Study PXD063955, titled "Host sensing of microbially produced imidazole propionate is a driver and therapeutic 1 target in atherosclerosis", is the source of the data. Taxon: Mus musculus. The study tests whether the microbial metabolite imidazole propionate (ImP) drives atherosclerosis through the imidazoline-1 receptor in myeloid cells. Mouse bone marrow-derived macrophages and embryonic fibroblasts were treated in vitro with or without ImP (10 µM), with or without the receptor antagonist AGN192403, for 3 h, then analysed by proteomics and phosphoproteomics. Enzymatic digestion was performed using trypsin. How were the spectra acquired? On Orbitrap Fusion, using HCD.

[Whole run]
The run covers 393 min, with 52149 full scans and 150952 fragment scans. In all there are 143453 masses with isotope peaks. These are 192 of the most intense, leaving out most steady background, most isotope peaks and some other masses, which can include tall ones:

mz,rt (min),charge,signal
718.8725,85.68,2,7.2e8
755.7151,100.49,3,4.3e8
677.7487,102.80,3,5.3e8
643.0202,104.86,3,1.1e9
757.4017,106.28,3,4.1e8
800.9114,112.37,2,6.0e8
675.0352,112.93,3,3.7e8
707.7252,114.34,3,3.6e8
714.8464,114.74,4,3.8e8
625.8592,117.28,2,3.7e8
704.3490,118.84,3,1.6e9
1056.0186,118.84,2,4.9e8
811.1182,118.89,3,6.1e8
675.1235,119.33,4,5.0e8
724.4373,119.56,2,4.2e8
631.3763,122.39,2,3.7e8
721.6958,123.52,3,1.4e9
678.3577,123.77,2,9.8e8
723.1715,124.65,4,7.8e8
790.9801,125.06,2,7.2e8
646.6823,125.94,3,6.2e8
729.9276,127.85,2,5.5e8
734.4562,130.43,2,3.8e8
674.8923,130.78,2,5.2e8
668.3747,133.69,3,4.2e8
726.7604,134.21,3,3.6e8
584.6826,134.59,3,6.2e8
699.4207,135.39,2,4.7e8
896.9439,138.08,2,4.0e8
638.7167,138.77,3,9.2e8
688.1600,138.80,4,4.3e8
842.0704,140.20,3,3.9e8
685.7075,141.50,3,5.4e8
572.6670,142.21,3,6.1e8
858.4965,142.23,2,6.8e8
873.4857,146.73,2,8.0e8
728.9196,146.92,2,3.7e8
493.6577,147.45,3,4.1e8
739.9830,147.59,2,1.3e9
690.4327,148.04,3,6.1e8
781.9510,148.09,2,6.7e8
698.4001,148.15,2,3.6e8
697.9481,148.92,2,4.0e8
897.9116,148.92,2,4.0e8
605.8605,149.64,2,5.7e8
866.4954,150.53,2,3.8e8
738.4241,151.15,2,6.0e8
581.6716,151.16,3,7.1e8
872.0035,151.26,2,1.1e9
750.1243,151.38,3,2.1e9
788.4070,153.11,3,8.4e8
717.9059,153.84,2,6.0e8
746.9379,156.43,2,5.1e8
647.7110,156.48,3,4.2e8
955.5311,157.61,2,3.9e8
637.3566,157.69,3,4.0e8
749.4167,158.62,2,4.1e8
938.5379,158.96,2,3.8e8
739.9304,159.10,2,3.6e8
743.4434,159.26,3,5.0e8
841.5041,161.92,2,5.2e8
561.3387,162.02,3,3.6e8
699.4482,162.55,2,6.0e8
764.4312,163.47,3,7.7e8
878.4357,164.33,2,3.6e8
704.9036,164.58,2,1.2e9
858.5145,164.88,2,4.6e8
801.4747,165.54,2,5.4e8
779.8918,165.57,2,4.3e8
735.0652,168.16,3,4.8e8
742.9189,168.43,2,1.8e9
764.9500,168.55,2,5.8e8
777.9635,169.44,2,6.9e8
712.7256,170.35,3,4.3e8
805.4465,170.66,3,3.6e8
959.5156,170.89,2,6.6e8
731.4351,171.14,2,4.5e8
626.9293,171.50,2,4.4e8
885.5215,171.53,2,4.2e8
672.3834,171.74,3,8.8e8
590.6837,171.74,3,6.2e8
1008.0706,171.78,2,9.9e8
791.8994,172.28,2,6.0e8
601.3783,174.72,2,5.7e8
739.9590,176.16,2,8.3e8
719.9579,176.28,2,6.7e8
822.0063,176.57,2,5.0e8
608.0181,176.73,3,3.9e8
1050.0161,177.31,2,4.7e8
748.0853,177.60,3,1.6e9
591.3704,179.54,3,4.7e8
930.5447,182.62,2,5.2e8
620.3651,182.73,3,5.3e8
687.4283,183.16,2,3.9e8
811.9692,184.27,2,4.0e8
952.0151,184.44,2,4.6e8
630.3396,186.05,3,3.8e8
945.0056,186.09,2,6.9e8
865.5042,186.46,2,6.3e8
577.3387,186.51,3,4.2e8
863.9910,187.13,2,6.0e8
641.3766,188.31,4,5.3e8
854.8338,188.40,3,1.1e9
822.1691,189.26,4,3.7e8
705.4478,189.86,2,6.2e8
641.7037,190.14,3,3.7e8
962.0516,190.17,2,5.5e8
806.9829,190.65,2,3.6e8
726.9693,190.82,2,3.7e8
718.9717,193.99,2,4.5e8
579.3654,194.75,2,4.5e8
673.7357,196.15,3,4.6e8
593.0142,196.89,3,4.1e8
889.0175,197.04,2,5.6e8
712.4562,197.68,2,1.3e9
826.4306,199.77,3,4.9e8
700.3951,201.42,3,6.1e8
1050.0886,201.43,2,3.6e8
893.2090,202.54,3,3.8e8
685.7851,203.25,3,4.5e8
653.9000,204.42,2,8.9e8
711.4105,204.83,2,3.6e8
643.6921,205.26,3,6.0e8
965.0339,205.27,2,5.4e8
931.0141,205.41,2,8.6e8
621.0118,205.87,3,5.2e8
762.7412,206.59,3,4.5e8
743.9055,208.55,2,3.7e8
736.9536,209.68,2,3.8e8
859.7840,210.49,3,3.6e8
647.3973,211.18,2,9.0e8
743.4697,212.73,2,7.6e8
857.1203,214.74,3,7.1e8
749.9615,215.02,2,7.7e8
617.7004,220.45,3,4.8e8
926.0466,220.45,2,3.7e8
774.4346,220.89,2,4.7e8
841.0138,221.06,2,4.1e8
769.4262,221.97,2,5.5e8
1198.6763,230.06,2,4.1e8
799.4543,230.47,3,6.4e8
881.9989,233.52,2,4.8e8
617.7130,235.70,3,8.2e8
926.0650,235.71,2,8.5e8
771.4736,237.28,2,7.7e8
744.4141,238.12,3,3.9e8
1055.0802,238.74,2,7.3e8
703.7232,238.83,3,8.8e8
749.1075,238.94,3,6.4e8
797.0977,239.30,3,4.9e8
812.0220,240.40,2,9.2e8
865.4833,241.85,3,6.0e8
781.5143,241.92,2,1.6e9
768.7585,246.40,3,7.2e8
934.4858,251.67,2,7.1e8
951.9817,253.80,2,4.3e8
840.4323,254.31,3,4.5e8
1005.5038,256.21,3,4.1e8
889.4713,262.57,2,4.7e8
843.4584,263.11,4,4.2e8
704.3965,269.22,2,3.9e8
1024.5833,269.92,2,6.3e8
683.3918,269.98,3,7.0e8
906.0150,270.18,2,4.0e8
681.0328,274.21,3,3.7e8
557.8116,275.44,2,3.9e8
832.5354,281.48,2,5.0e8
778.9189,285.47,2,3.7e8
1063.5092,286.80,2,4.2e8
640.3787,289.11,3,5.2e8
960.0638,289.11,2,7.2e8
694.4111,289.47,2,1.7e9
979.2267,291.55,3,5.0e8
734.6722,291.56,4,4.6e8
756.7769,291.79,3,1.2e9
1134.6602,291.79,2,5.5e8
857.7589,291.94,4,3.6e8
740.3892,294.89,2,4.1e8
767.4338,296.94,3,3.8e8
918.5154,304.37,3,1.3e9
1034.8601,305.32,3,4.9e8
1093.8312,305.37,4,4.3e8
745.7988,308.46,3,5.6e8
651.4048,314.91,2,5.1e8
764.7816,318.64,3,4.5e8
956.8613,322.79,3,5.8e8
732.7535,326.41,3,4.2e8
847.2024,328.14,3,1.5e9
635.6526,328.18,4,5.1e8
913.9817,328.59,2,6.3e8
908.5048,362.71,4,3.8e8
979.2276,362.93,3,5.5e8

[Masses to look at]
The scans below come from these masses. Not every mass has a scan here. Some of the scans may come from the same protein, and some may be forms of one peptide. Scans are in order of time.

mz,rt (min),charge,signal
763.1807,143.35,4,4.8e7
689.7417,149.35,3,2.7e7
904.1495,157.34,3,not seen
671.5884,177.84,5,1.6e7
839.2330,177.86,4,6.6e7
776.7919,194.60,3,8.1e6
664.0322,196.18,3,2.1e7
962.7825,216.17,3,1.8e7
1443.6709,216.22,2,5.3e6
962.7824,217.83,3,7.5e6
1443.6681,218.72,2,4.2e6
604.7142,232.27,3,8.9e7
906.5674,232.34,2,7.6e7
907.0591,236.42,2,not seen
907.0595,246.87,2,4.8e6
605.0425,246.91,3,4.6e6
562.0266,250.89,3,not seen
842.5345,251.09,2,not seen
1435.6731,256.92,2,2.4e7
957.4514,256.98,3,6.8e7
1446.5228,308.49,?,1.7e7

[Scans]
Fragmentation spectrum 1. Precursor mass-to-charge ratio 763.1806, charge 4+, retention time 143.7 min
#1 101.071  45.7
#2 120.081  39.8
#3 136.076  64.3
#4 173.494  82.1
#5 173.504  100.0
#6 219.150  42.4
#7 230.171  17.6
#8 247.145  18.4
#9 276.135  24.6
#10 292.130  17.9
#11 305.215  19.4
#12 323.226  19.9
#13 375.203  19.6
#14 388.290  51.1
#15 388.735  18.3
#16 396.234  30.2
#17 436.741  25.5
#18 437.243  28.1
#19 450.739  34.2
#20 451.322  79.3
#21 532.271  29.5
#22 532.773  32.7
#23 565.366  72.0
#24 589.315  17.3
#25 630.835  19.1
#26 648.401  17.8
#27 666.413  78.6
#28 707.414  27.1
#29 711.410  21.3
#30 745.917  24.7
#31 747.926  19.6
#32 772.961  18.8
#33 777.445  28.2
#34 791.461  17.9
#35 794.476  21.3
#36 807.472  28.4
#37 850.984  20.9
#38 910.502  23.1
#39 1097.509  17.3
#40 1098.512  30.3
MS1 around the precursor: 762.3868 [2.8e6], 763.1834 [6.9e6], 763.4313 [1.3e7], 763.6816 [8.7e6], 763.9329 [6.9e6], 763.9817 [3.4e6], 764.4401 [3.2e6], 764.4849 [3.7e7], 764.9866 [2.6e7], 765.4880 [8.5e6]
Labelled peaks:
101.071 → Q immonium
120.081 → F immonium
136.076 → Y immonium
219.150 → a2+
247.145 → b2+
305.215 → tag ion
375.203 → b3+
388.735 → y4-H2O++
451.322 → y1+
565.366 → y2+
648.401 → y3-H2O+
666.413 → y3+
747.926 → b10++
777.445 → y4-NH3+
794.476 → y4+
Suggested sequence: VFQPLPHENK(tmtpro)PLTLSSYQTNK(tmtpro)
Confidence in the match: highly likely
Protein: Cystatin-B (Cstb, Q62426)

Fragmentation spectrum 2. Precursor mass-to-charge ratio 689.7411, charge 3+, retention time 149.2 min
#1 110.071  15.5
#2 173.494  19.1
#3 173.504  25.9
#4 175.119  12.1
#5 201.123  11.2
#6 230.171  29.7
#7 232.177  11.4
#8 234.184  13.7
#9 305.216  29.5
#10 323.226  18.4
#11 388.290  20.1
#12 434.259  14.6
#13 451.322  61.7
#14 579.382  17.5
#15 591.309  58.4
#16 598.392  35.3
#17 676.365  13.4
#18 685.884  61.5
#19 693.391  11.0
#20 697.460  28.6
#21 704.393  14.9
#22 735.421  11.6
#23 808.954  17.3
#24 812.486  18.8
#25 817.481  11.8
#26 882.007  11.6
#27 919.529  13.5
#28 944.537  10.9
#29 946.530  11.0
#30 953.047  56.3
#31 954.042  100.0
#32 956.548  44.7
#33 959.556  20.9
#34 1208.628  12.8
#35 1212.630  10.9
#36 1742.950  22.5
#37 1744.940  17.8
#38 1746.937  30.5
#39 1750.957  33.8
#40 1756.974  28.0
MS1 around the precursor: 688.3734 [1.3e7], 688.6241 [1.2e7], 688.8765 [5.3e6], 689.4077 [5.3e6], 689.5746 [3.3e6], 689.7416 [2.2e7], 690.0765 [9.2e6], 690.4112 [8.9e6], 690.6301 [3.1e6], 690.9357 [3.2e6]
Labelled peaks:
305.216 → tag ion
434.259 → b1+
451.322 → y1+
598.392 → y2+
676.365 → b3+
685.884 → b6++
697.460 → y3+
735.421 → b7++
808.954 → b8++
812.486 → y4+
817.481 → y8++
959.556 → y5+
Suggested sequence: (tmtpro)-ENQK(tmtpro)FDVFK(tmtpro)
Confidence in the match: almost certain
Protein: Cystatin-B (Cstb, Q62426)

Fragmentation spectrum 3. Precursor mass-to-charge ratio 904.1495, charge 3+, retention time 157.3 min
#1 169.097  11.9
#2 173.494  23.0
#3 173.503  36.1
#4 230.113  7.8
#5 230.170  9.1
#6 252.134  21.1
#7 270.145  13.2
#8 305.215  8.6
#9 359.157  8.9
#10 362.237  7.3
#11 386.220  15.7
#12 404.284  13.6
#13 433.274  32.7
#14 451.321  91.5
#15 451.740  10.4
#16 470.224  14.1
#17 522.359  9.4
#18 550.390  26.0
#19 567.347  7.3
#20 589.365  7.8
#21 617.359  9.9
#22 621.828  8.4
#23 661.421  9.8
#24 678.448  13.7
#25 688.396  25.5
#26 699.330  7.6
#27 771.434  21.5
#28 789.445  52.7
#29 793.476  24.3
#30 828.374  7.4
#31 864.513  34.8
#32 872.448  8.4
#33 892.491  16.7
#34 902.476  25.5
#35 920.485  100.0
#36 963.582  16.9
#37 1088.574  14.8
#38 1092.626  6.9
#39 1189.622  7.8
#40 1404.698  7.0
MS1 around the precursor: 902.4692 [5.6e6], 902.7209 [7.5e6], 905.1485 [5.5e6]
Labelled peaks:
169.097 → internal AP
230.113 → internal TQ
252.134 → internal PAT-H2O
270.145 → internal PAT
305.215 → tag ion
359.157 → internal ETQ
362.237 → b1+
433.274 → b2+
451.321 → y1+
470.224 → internal PATAE
550.390 → y2+
589.365 → a4+
617.359 → b4+
661.421 → y3-NH3+
678.448 → y3+
688.396 → b5+
771.434 → b6-H2O+
789.445 → b6+
793.476 → y4+
864.513 → y5+
892.491 → a7+
902.476 → b7-H2O+
920.485 → b7+
963.582 → y6+
1088.574 → b9+
1092.626 → y7+
1189.622 → b10+
Suggested sequence: (tmtpro)-GAPSATMPATAETQEVADQVK(tmtpro)
Confidence in the match: almost certain
Protein: Cystatin-B (Cstb, Q62426)

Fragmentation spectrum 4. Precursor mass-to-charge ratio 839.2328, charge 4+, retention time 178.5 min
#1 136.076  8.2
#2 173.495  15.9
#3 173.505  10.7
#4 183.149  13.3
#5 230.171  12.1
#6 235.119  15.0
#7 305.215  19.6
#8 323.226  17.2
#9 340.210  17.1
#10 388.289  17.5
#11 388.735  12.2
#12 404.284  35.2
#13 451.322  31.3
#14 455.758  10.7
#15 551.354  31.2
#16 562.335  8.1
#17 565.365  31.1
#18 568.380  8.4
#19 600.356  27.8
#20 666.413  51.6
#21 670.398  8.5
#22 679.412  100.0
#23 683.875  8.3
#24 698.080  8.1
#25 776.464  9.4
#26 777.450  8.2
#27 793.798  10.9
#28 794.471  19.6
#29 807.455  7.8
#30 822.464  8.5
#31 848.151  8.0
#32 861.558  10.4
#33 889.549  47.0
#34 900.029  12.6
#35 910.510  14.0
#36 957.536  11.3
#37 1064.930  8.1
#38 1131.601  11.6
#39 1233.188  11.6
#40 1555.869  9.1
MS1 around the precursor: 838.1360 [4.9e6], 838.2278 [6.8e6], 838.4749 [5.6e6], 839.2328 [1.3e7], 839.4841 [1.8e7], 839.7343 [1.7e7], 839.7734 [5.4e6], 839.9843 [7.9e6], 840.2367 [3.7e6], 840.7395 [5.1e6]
Relative to scan 1, the neutral mass is about 304.21 Da heavier. The peaks in common include scan 1's y1+, y2+, y3+ and y4+. Shifted by that mass, divided by the ion's charge: that scan's b2+ to 551.354, b3+ to 679.412, b10++ to 900.029.
Labelled peaks:
136.076 → Y immonium
235.119 → internal PH
305.215 → tag ion
388.735 → y4-H2O++
404.284 → b1+
451.322 → y1+
551.354 → b2+
562.335 → b7++
565.365 → y2+
600.356 → b10+++
666.413 → y3+
670.398 → b12+++
679.412 → b3+
683.875 → b9++
776.464 → b4+
777.450 → y4-NH3+
794.471 → y4+
822.464 → y16+++
861.558 → a5+
889.549 → b5+
900.029 → b10++
910.510 → internal PHENK(tmtpro)
957.536 → y5+
1131.601 → y7+
1233.188 → y16++
1555.869 → y11+
Suggested sequence: (tmtpro)-VFQPLPHENK(tmtpro)PLTLSSYQTNK(tmtpro)
Confidence in the match: almost certain
Protein: Cystatin-B (Cstb, Q62426)

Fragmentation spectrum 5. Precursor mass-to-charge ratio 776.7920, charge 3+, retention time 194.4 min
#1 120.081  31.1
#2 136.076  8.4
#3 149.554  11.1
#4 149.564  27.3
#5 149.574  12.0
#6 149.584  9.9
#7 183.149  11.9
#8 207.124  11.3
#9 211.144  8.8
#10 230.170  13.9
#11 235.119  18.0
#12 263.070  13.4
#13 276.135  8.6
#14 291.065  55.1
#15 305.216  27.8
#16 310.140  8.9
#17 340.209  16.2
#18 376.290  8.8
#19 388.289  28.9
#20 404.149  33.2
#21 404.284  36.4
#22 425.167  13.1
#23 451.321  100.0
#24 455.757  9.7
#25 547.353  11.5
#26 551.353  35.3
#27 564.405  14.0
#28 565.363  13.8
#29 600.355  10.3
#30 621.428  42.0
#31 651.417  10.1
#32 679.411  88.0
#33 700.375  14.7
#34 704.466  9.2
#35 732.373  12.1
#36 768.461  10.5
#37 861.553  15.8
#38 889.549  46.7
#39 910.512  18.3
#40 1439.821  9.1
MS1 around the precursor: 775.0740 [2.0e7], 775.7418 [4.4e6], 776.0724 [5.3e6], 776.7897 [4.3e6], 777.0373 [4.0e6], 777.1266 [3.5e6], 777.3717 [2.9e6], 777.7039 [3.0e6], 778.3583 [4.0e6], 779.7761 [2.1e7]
Against scan 4, this peptide measures about 1025.55 Da lighter. Shared peaks include scan 4's b1+, b2+, b3+ and b5+.
Labelled peaks:
120.081 → F immonium
305.216 → tag ion
376.290 → a1+
404.284 → b1+
551.353 → b2+
651.417 → a3+
679.411 → b3+
861.553 → a5+
889.549 → b5+
910.512 → internal PHENK(tmtpro)
1439.821 → y10+
Suggested sequence: (tmtpro)-VFQPLPHENK(tmtpro)PLTLS
Confidence in the match: more likely than not
Protein: Cystatin-B (Cstb, Q62426), if the peptide is right

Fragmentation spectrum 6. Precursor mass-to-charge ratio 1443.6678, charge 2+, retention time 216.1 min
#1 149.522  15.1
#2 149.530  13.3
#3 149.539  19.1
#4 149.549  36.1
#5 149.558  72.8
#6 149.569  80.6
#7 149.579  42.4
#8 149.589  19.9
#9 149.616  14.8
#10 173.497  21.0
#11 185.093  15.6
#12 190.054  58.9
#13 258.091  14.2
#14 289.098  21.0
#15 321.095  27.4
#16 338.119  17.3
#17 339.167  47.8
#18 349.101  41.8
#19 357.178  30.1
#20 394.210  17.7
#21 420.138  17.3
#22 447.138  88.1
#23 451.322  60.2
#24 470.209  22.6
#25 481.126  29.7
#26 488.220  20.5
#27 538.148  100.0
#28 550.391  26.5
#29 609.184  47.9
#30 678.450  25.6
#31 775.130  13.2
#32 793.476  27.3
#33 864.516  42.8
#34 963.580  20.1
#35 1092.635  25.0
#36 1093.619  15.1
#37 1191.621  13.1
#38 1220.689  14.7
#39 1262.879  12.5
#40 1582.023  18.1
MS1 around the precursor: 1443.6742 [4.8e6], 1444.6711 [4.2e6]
Compared with scan 3, this peptide measures about 175.89 Da heavier. Recurring here: scan 3's y1+, y2+, y3+, y4+, y5+, y6+ and y7+.
Labelled peaks:
190.054 → b1+
289.098 → internal C(cam)GA
321.095 → b2+
339.167 → internal QEV-H2O
349.101 → internal MC(cam)G
357.178 → internal QEV
420.138 → internal MC(cam)GA
451.322 → y1+
481.126 → b3+
488.220 → internal PSATM
538.148 → b4+
550.391 → y2+
609.184 → b5+
678.450 → y3+
793.476 → y4+
864.516 → y5+
963.580 → y6+
1092.635 → y7+
1220.689 → y8+
Suggested sequence: (ac)-M(ox)MC(cam)GAPSATMPATAETQEVADQVK(tmtpro)
Confidence in the match: highly likely
Protein: Cystatin-B (Cstb, Q62426)

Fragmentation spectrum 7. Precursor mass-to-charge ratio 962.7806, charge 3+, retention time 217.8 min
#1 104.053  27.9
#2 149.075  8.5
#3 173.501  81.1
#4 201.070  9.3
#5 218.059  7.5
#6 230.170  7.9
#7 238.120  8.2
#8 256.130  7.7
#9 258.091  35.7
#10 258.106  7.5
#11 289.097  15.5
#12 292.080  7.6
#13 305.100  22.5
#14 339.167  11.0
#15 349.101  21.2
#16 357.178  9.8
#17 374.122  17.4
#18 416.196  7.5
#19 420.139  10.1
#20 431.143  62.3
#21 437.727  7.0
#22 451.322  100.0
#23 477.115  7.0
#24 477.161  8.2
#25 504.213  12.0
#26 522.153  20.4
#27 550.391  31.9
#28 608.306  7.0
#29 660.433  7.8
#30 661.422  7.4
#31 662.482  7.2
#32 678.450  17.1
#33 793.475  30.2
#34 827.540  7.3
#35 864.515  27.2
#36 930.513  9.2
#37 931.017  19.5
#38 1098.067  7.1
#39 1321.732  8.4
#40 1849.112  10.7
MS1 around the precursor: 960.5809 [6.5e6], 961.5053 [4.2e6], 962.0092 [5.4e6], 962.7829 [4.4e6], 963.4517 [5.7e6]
Same neutral mass as scan 6, at another charge, but 2 min later. A modification may sit on another residue here, which would move the fragments between the two sites. Recurring here: that scan's y1+, y2+, y3+, y4+ and y5+.
Labelled peaks:
104.053 → M immonium
238.120 → internal APS-H2O
256.130 → internal APS
289.097 → internal C(cam)GA
305.100 → b2+
339.167 → internal QEV-H2O
349.101 → internal MC(cam)G
357.178 → internal QEV
420.139 → internal MC(cam)GA
451.322 → y1+
504.213 → internal PSATM(ox)
522.153 → b4+
550.391 → y2+
661.422 → y3-NH3+
678.450 → y3+
793.475 → y4+
864.515 → y5+
1321.732 → y9+
Suggested sequence: (ac)-MMC(cam)GAPSATM(ox)PATAETQEVADQVK(tmtpro)
Confidence in the match: highly likely
Protein: Cystatin-B (Cstb, Q62426)

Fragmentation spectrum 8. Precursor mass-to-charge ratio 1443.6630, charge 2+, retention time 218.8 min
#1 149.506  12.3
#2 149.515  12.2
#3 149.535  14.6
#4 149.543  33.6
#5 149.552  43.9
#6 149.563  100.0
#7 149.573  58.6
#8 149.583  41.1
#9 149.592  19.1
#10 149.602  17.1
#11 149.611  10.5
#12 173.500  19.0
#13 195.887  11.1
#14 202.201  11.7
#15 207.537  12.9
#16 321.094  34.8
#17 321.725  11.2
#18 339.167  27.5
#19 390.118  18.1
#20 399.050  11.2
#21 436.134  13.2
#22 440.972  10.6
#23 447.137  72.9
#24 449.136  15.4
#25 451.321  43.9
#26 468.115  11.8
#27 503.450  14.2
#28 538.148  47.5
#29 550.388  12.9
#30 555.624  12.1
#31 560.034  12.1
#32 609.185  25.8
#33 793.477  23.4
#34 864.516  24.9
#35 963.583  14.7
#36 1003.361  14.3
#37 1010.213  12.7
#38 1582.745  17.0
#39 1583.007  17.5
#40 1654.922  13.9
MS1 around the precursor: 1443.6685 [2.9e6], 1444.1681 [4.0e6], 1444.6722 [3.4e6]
The same neutral mass as scan 7, at another charge. A modification may sit on another residue here, which would move the fragments between the two sites. Recurring here: that scan's y1+, y2+, y4+ and y5+.
Labelled peaks:
321.094 → b2+
436.134 → internal M(ox)C(cam)GA
451.321 → y1+
538.148 → b4+
550.388 → y2+
609.185 → b5+
793.477 → y4+
864.516 → y5+
963.583 → y6+
Suggested sequence: (ac)-MM(ox)C(cam)GAPSATMPATAETQEVADQVK(tmtpro)
Confidence in the match: about even
Other candidates: (ac)-M(ox)MC(cam)GAPSATMPATAETQEVADQVK(tmtpro) (about even)
Protein: Cystatin-B (Cstb, Q62426)

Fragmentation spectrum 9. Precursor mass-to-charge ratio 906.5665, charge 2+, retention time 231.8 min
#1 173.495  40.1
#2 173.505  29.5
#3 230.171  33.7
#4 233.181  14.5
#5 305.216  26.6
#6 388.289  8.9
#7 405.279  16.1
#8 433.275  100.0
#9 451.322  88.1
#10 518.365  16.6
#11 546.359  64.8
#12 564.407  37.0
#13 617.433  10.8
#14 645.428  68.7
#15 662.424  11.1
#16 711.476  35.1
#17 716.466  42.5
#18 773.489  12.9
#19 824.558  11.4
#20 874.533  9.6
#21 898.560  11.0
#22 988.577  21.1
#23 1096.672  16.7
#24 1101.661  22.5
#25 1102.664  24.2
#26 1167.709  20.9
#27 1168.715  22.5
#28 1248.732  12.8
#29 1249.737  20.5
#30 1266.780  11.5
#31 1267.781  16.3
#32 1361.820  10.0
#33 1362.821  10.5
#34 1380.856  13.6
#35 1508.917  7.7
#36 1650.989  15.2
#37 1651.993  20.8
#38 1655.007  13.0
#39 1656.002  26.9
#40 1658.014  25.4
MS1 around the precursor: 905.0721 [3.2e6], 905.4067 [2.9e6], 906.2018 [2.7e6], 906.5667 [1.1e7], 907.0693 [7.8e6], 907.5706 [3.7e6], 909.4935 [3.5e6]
Labelled peaks:
305.216 → tag ion
405.279 → a1+
433.275 → b1+
451.322 → y1+
518.365 → a2+
546.359 → b2+
564.407 → y2+
617.433 → a3+
645.428 → b3+
711.476 → y3+
716.466 → b4+
773.489 → b5+
824.558 → y4+
874.533 → b6+
988.577 → b7+
1096.672 → y7+
1101.661 → b8+
1102.664 → b8+ M+1
1167.709 → y8+
1168.715 → y8+ M+1
1248.732 → b9+
1266.780 → y9+
1267.781 → y9+ M+1
1361.820 → b10+
1362.821 → b10+ M+1
Suggested sequence: (tmtpro)-QIVAGTNLFIK(tmtpro)
Confidence in the match: almost certain
Protein: Cystatin-B (Cstb, Q62426)

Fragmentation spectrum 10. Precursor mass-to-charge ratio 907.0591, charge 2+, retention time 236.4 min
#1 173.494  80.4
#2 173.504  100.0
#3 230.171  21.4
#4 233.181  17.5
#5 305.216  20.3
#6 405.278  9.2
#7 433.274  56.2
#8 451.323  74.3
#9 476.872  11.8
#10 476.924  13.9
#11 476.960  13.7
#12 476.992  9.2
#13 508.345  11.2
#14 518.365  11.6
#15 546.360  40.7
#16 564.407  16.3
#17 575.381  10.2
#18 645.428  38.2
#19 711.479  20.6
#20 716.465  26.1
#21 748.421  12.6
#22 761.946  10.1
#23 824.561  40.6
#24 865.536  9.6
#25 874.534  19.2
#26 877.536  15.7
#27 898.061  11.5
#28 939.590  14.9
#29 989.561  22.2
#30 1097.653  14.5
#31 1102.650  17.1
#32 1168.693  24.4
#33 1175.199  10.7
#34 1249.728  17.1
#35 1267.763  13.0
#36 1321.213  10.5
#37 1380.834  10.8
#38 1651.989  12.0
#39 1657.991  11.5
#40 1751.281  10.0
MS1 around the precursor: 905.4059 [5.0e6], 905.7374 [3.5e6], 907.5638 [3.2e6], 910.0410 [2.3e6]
Against scan 9, the neutral mass is about 0.99 Da heavier. The peaks in common include scan 9's b2+, b3+, b4+, b6+, y1+, y2+, y3+ and y4+. Shifted by that mass: scan 9's b7+ to 989.561, b8+ to 1102.650, b9+ to 1249.728, y7+ to 1097.653, y8+ to 1168.693.
Labelled peaks:
305.216 → tag ion
405.278 → a1+
433.274 → b1+
451.323 → y1+
518.365 → a2+
546.360 → b2+
564.407 → y2+
645.428 → b3+
711.479 → y3+
716.465 → b4+
824.561 → y4+
874.534 → b6+
898.061 → prec-H2O++
939.590 → y5+
989.561 → b7+
1097.653 → y7+
1102.650 → b8+
1168.693 → y8+
1249.728 → b9+
1267.763 → y9+
1380.834 → y10+
Suggested sequence: (tmtpro)-QIVAGTN(deam)LFIK(tmtpro)
Confidence in the match: almost certain
Protein: Cystatin-B (Cstb, Q62426)

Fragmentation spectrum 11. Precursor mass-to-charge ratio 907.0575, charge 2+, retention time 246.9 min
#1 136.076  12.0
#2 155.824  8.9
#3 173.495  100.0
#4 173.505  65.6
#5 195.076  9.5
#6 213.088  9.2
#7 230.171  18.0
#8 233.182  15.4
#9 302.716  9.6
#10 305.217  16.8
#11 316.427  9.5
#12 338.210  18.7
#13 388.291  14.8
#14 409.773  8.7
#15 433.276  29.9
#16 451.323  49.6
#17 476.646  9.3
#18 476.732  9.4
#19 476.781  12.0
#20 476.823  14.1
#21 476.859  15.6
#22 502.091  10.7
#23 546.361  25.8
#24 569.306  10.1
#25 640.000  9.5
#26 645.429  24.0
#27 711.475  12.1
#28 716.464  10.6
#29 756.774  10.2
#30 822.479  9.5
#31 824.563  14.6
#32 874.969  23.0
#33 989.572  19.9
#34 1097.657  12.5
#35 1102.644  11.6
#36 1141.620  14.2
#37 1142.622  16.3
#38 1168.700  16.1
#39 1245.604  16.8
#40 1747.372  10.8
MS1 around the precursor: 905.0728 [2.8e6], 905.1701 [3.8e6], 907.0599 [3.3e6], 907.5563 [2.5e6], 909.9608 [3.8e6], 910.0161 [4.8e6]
Same precursor as scan 10, but 10 min later. Shared peaks include scan 10's b4+, b7+, b8+, y1+, y3+, y4+, y7+ and y8+.
Labelled peaks:
305.217 → tag ion
433.276 → b1+
451.323 → y1+
546.361 → b2+
645.429 → b3+
711.475 → y3+
716.464 → b4+
824.563 → y4+
989.572 → b7+
1097.657 → y7+
1102.644 → b8+
1168.700 → y8+
Suggested sequence: (tmtpro)-QIVAGTN(deam)LFIK(tmtpro)
Confidence in the match: almost certain
Protein: Cystatin-B (Cstb, Q62426)

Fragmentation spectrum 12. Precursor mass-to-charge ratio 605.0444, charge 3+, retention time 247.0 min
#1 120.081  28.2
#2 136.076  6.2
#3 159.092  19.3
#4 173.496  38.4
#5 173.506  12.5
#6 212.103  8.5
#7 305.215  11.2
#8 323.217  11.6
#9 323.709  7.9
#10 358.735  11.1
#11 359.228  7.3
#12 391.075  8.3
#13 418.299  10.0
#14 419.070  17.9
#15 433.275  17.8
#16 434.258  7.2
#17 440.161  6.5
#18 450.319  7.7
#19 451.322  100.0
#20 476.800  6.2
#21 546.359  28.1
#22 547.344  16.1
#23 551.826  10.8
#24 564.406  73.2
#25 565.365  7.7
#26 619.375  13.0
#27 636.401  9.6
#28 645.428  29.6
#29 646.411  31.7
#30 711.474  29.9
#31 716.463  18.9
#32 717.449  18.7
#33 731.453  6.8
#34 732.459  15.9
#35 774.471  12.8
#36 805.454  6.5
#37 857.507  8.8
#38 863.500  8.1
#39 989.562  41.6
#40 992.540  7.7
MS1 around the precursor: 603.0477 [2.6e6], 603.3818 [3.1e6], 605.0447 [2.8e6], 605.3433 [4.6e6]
The same neutral mass as scan 10, at another charge, but 11 min later. A modification may sit on another residue here, which would move the fragments between the two sites. Recurring here: that scan's b7+, y1+, y2+ and y3+.
Labelled peaks:
120.081 → F immonium
305.215 → tag ion
434.258 → b1+
451.322 → y1+
547.344 → b2+
564.406 → y2+
646.411 → b3+
711.474 → y3+
717.449 → b4+
774.471 → b5+
857.507 → b6-H2O+
989.562 → b7+
Suggested sequence: (tmtpro)-Q(deam)IVAGTNLFIK(tmtpro)
Confidence in the match: highly likely
Other candidates: (tmtpro)-QIVAGTN(deam)LFIK(tmtpro) (less likely)
Protein: Cystatin-B (Cstb, Q62426)

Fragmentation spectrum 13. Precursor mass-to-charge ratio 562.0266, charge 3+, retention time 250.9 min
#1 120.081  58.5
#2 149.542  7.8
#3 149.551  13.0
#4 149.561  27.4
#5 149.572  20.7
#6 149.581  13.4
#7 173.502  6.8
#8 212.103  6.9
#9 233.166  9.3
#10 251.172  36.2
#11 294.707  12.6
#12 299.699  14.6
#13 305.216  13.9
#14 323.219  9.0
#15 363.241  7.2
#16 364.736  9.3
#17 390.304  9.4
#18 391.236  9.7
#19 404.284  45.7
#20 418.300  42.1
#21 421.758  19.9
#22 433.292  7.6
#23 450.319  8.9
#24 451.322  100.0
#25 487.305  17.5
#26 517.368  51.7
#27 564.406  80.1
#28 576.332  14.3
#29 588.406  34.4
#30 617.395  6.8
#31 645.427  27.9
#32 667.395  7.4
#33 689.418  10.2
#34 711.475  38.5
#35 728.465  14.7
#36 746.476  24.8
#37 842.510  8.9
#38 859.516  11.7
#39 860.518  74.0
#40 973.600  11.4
Relative to scan 9, this peptide measures about 128.06 Da lighter. Recurring here: that scan's y1+, y2+ and y3+. Moved by the same mass: that scan's b2+ to 418.300 (b1+ here), b3+ to 517.368 (b2+ here), b4+ to 588.406 (b3+ here), b5+ to 645.427 (b4+ here), b6+ to 746.476 (b5+ here).
Labelled peaks:
120.081 → F immonium
305.216 → tag ion
390.304 → a1+
418.300 → b1+
451.322 → y1+
517.368 → b2+
564.406 → y2+
588.406 → b3+
645.427 → b4+
711.475 → y3+
728.465 → b5-H2O+
746.476 → b5+
842.510 → b6-H2O+
860.518 → b6+
973.600 → b7+
Suggested sequence: (tmtpro)-IVAGTNLFIK(tmtpro)
Confidence in the match: almost certain
Protein: Cystatin-B (Cstb, Q62426)

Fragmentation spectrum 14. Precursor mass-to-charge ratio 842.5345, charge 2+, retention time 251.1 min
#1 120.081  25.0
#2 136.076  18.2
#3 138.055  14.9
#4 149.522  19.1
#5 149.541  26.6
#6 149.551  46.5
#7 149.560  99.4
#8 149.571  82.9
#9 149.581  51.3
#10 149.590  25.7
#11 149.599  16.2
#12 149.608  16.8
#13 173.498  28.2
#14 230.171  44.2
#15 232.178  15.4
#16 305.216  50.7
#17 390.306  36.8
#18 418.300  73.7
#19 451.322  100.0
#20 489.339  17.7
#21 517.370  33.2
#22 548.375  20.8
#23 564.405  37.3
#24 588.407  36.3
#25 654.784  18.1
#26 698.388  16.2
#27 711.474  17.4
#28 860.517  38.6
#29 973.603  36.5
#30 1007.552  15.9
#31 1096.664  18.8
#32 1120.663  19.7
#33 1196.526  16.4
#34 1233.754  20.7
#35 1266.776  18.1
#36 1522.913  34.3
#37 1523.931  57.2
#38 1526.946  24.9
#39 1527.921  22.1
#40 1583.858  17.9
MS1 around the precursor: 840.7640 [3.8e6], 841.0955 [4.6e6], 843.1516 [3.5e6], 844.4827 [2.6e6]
Same neutral mass as scan 13, at another charge and at about the same time. The peaks in common include scan 13's b1+, b2+, b3+, b6+, b7+, y1+, y2+ and y3+.
Labelled peaks:
120.081 → F immonium
305.216 → tag ion
390.306 → a1+
418.300 → b1+
451.322 → y1+
517.370 → b2+
564.405 → y2+
588.407 → b3+
711.474 → y3+
860.517 → b6+
973.603 → b7+
1096.664 → y7+
1120.663 → b8+
1233.754 → b9+
1266.776 → y9+
Suggested sequence: (tmtpro)-IVAGTNLFIK(tmtpro)
Confidence in the match: almost certain
Protein: Cystatin-B (Cstb, Q62426)

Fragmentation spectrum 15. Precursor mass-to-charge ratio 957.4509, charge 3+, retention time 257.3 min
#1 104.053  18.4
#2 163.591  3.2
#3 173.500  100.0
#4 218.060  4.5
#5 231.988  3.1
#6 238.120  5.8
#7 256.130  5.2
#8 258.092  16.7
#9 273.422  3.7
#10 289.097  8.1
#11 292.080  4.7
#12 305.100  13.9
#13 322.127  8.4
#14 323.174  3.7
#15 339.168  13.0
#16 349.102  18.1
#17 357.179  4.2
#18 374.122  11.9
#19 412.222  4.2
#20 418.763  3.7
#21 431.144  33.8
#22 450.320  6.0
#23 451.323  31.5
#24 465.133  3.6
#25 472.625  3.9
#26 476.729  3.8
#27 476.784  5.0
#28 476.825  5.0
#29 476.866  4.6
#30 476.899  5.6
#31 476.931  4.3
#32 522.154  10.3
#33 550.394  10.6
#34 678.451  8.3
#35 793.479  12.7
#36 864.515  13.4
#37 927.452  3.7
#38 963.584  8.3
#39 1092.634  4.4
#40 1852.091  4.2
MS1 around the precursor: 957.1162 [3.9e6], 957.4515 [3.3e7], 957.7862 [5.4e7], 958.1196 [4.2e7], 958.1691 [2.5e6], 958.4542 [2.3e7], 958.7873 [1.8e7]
Against scan 7, the neutral mass is about 15.99 Da lighter. The peaks in common include scan 7's b2+, b4+, y1+, y2+, y3+, y4+ and y5+.
Labelled peaks:
104.053 → M immonium
238.120 → internal APS-H2O
256.130 → internal APS
289.097 → internal C(cam)GA
305.100 → b2+
339.168 → internal QEV-H2O
349.102 → internal MC(cam)G
357.179 → internal QEV
451.323 → y1+
465.133 → b3+
522.154 → b4+
550.394 → y2+
678.451 → y3+
793.479 → y4+
864.515 → y5+
963.584 → y6+
1092.634 → y7+
Suggested sequence: (ac)-MMC(cam)GAPSATMPATAETQEVADQVK(tmtpro)
Confidence in the match: highly likely
Protein: Cystatin-B (Cstb, Q62426)

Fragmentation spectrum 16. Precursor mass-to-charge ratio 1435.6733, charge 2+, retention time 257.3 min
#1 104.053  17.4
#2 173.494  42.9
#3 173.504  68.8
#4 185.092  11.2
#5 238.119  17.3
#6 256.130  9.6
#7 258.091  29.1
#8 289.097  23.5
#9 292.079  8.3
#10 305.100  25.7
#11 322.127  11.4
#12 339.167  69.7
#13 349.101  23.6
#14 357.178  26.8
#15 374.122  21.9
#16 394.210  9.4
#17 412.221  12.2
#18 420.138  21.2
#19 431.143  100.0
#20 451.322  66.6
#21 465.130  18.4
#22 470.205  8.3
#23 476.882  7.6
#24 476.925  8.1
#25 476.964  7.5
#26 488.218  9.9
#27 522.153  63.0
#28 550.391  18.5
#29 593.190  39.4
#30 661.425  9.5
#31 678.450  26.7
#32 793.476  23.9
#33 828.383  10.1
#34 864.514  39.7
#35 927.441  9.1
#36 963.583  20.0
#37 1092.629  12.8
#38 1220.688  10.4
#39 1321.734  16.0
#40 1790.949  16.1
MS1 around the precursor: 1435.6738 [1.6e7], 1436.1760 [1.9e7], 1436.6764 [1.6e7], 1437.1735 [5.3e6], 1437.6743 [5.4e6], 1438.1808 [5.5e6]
The same neutral mass as scan 15, at another charge and at about the same time. Recurring here: that scan's b4+, y1+, y2+, y3+, y4+, y5+, y6+ and y7+.
Labelled peaks:
104.053 → M immonium
185.092 → internal PS
238.119 → internal APS-H2O
256.130 → internal APS
289.097 → internal C(cam)GA
292.079 → internal MC(cam)
305.100 → b2+
339.167 → internal QEV-H2O
349.101 → internal MC(cam)G
357.178 → internal QEV
420.138 → internal MC(cam)GA
451.322 → y1+
465.130 → b3+
488.218 → internal PSATM
522.153 → b4+
550.391 → y2+
593.190 → b5+
661.425 → y3-NH3+
678.450 → y3+
793.476 → y4+
864.514 → y5+
963.583 → y6+
1092.629 → y7+
1220.688 → y8+
1321.734 → y9+
1790.949 → y14+
Suggested sequence: (ac)-MMC(cam)GAPSATMPATAETQEVADQVK(tmtpro)
Confidence in the match: almost certain
Protein: Cystatin-B (Cstb, Q62426)

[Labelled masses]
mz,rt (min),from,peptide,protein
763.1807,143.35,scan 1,VFQPLPHENK(tmtpro)PLTLSSYQTNK(tmtpro),Cstb
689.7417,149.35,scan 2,(tmtpro)-ENQK(tmtpro)FDVFK(tmtpro),Cstb
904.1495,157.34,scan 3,(tmtpro)-GAPSATMPATAETQEVADQVK(tmtpro),Cstb
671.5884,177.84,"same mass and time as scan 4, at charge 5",(tmtpro)-VFQPLPHENK(tmtpro)PLTLSSYQTNK(tmtpro),Cstb
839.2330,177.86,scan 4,(tmtpro)-VFQPLPHENK(tmtpro)PLTLSSYQTNK(tmtpro),Cstb
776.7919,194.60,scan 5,(tmtpro)-VFQPLPHENK(tmtpro)PLTLS (uncertain),"Cstb, if the peptide is right"
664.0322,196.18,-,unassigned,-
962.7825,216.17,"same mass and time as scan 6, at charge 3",(ac)-M(ox)MC(cam)GAPSATMPATAETQEVADQVK(tmtpro),Cstb
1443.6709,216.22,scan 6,(ac)-M(ox)MC(cam)GAPSATMPATAETQEVADQVK(tmtpro),Cstb
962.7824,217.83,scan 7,(ac)-MMC(cam)GAPSATM(ox)PATAETQEVADQVK(tmtpro),Cstb
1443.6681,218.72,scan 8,(ac)-MM(ox)C(cam)GAPSATMPATAETQEVADQVK(tmtpro) (site uncertain),Cstb
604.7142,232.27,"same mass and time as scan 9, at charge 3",(tmtpro)-QIVAGTNLFIK(tmtpro),Cstb
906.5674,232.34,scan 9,(tmtpro)-QIVAGTNLFIK(tmtpro),Cstb
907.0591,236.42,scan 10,(tmtpro)-QIVAGTN(deam)LFIK(tmtpro),Cstb
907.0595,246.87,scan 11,(tmtpro)-QIVAGTN(deam)LFIK(tmtpro),Cstb
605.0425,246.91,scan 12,(tmtpro)-Q(deam)IVAGTNLFIK(tmtpro) (site uncertain),Cstb
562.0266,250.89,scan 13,(tmtpro)-IVAGTNLFIK(tmtpro),Cstb
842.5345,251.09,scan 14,(tmtpro)-IVAGTNLFIK(tmtpro),Cstb
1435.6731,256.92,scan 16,(ac)-MMC(cam)GAPSATMPATAETQEVADQVK(tmtpro),Cstb
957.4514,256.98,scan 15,(ac)-MMC(cam)GAPSATMPATAETQEVADQVK(tmtpro),Cstb
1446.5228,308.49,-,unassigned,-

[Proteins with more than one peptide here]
- Scans 1, 2, 3, 4, 6, 7, 8, 9, 10, 11, 12, 13, 14, 15 and 16: 6 peptides of Cystatin-B (Cstb, Q62426). These scans cover residues 1-24, 31-39, 46-56 and 69-89 of its 98 residues. Scan 5 may belong here too.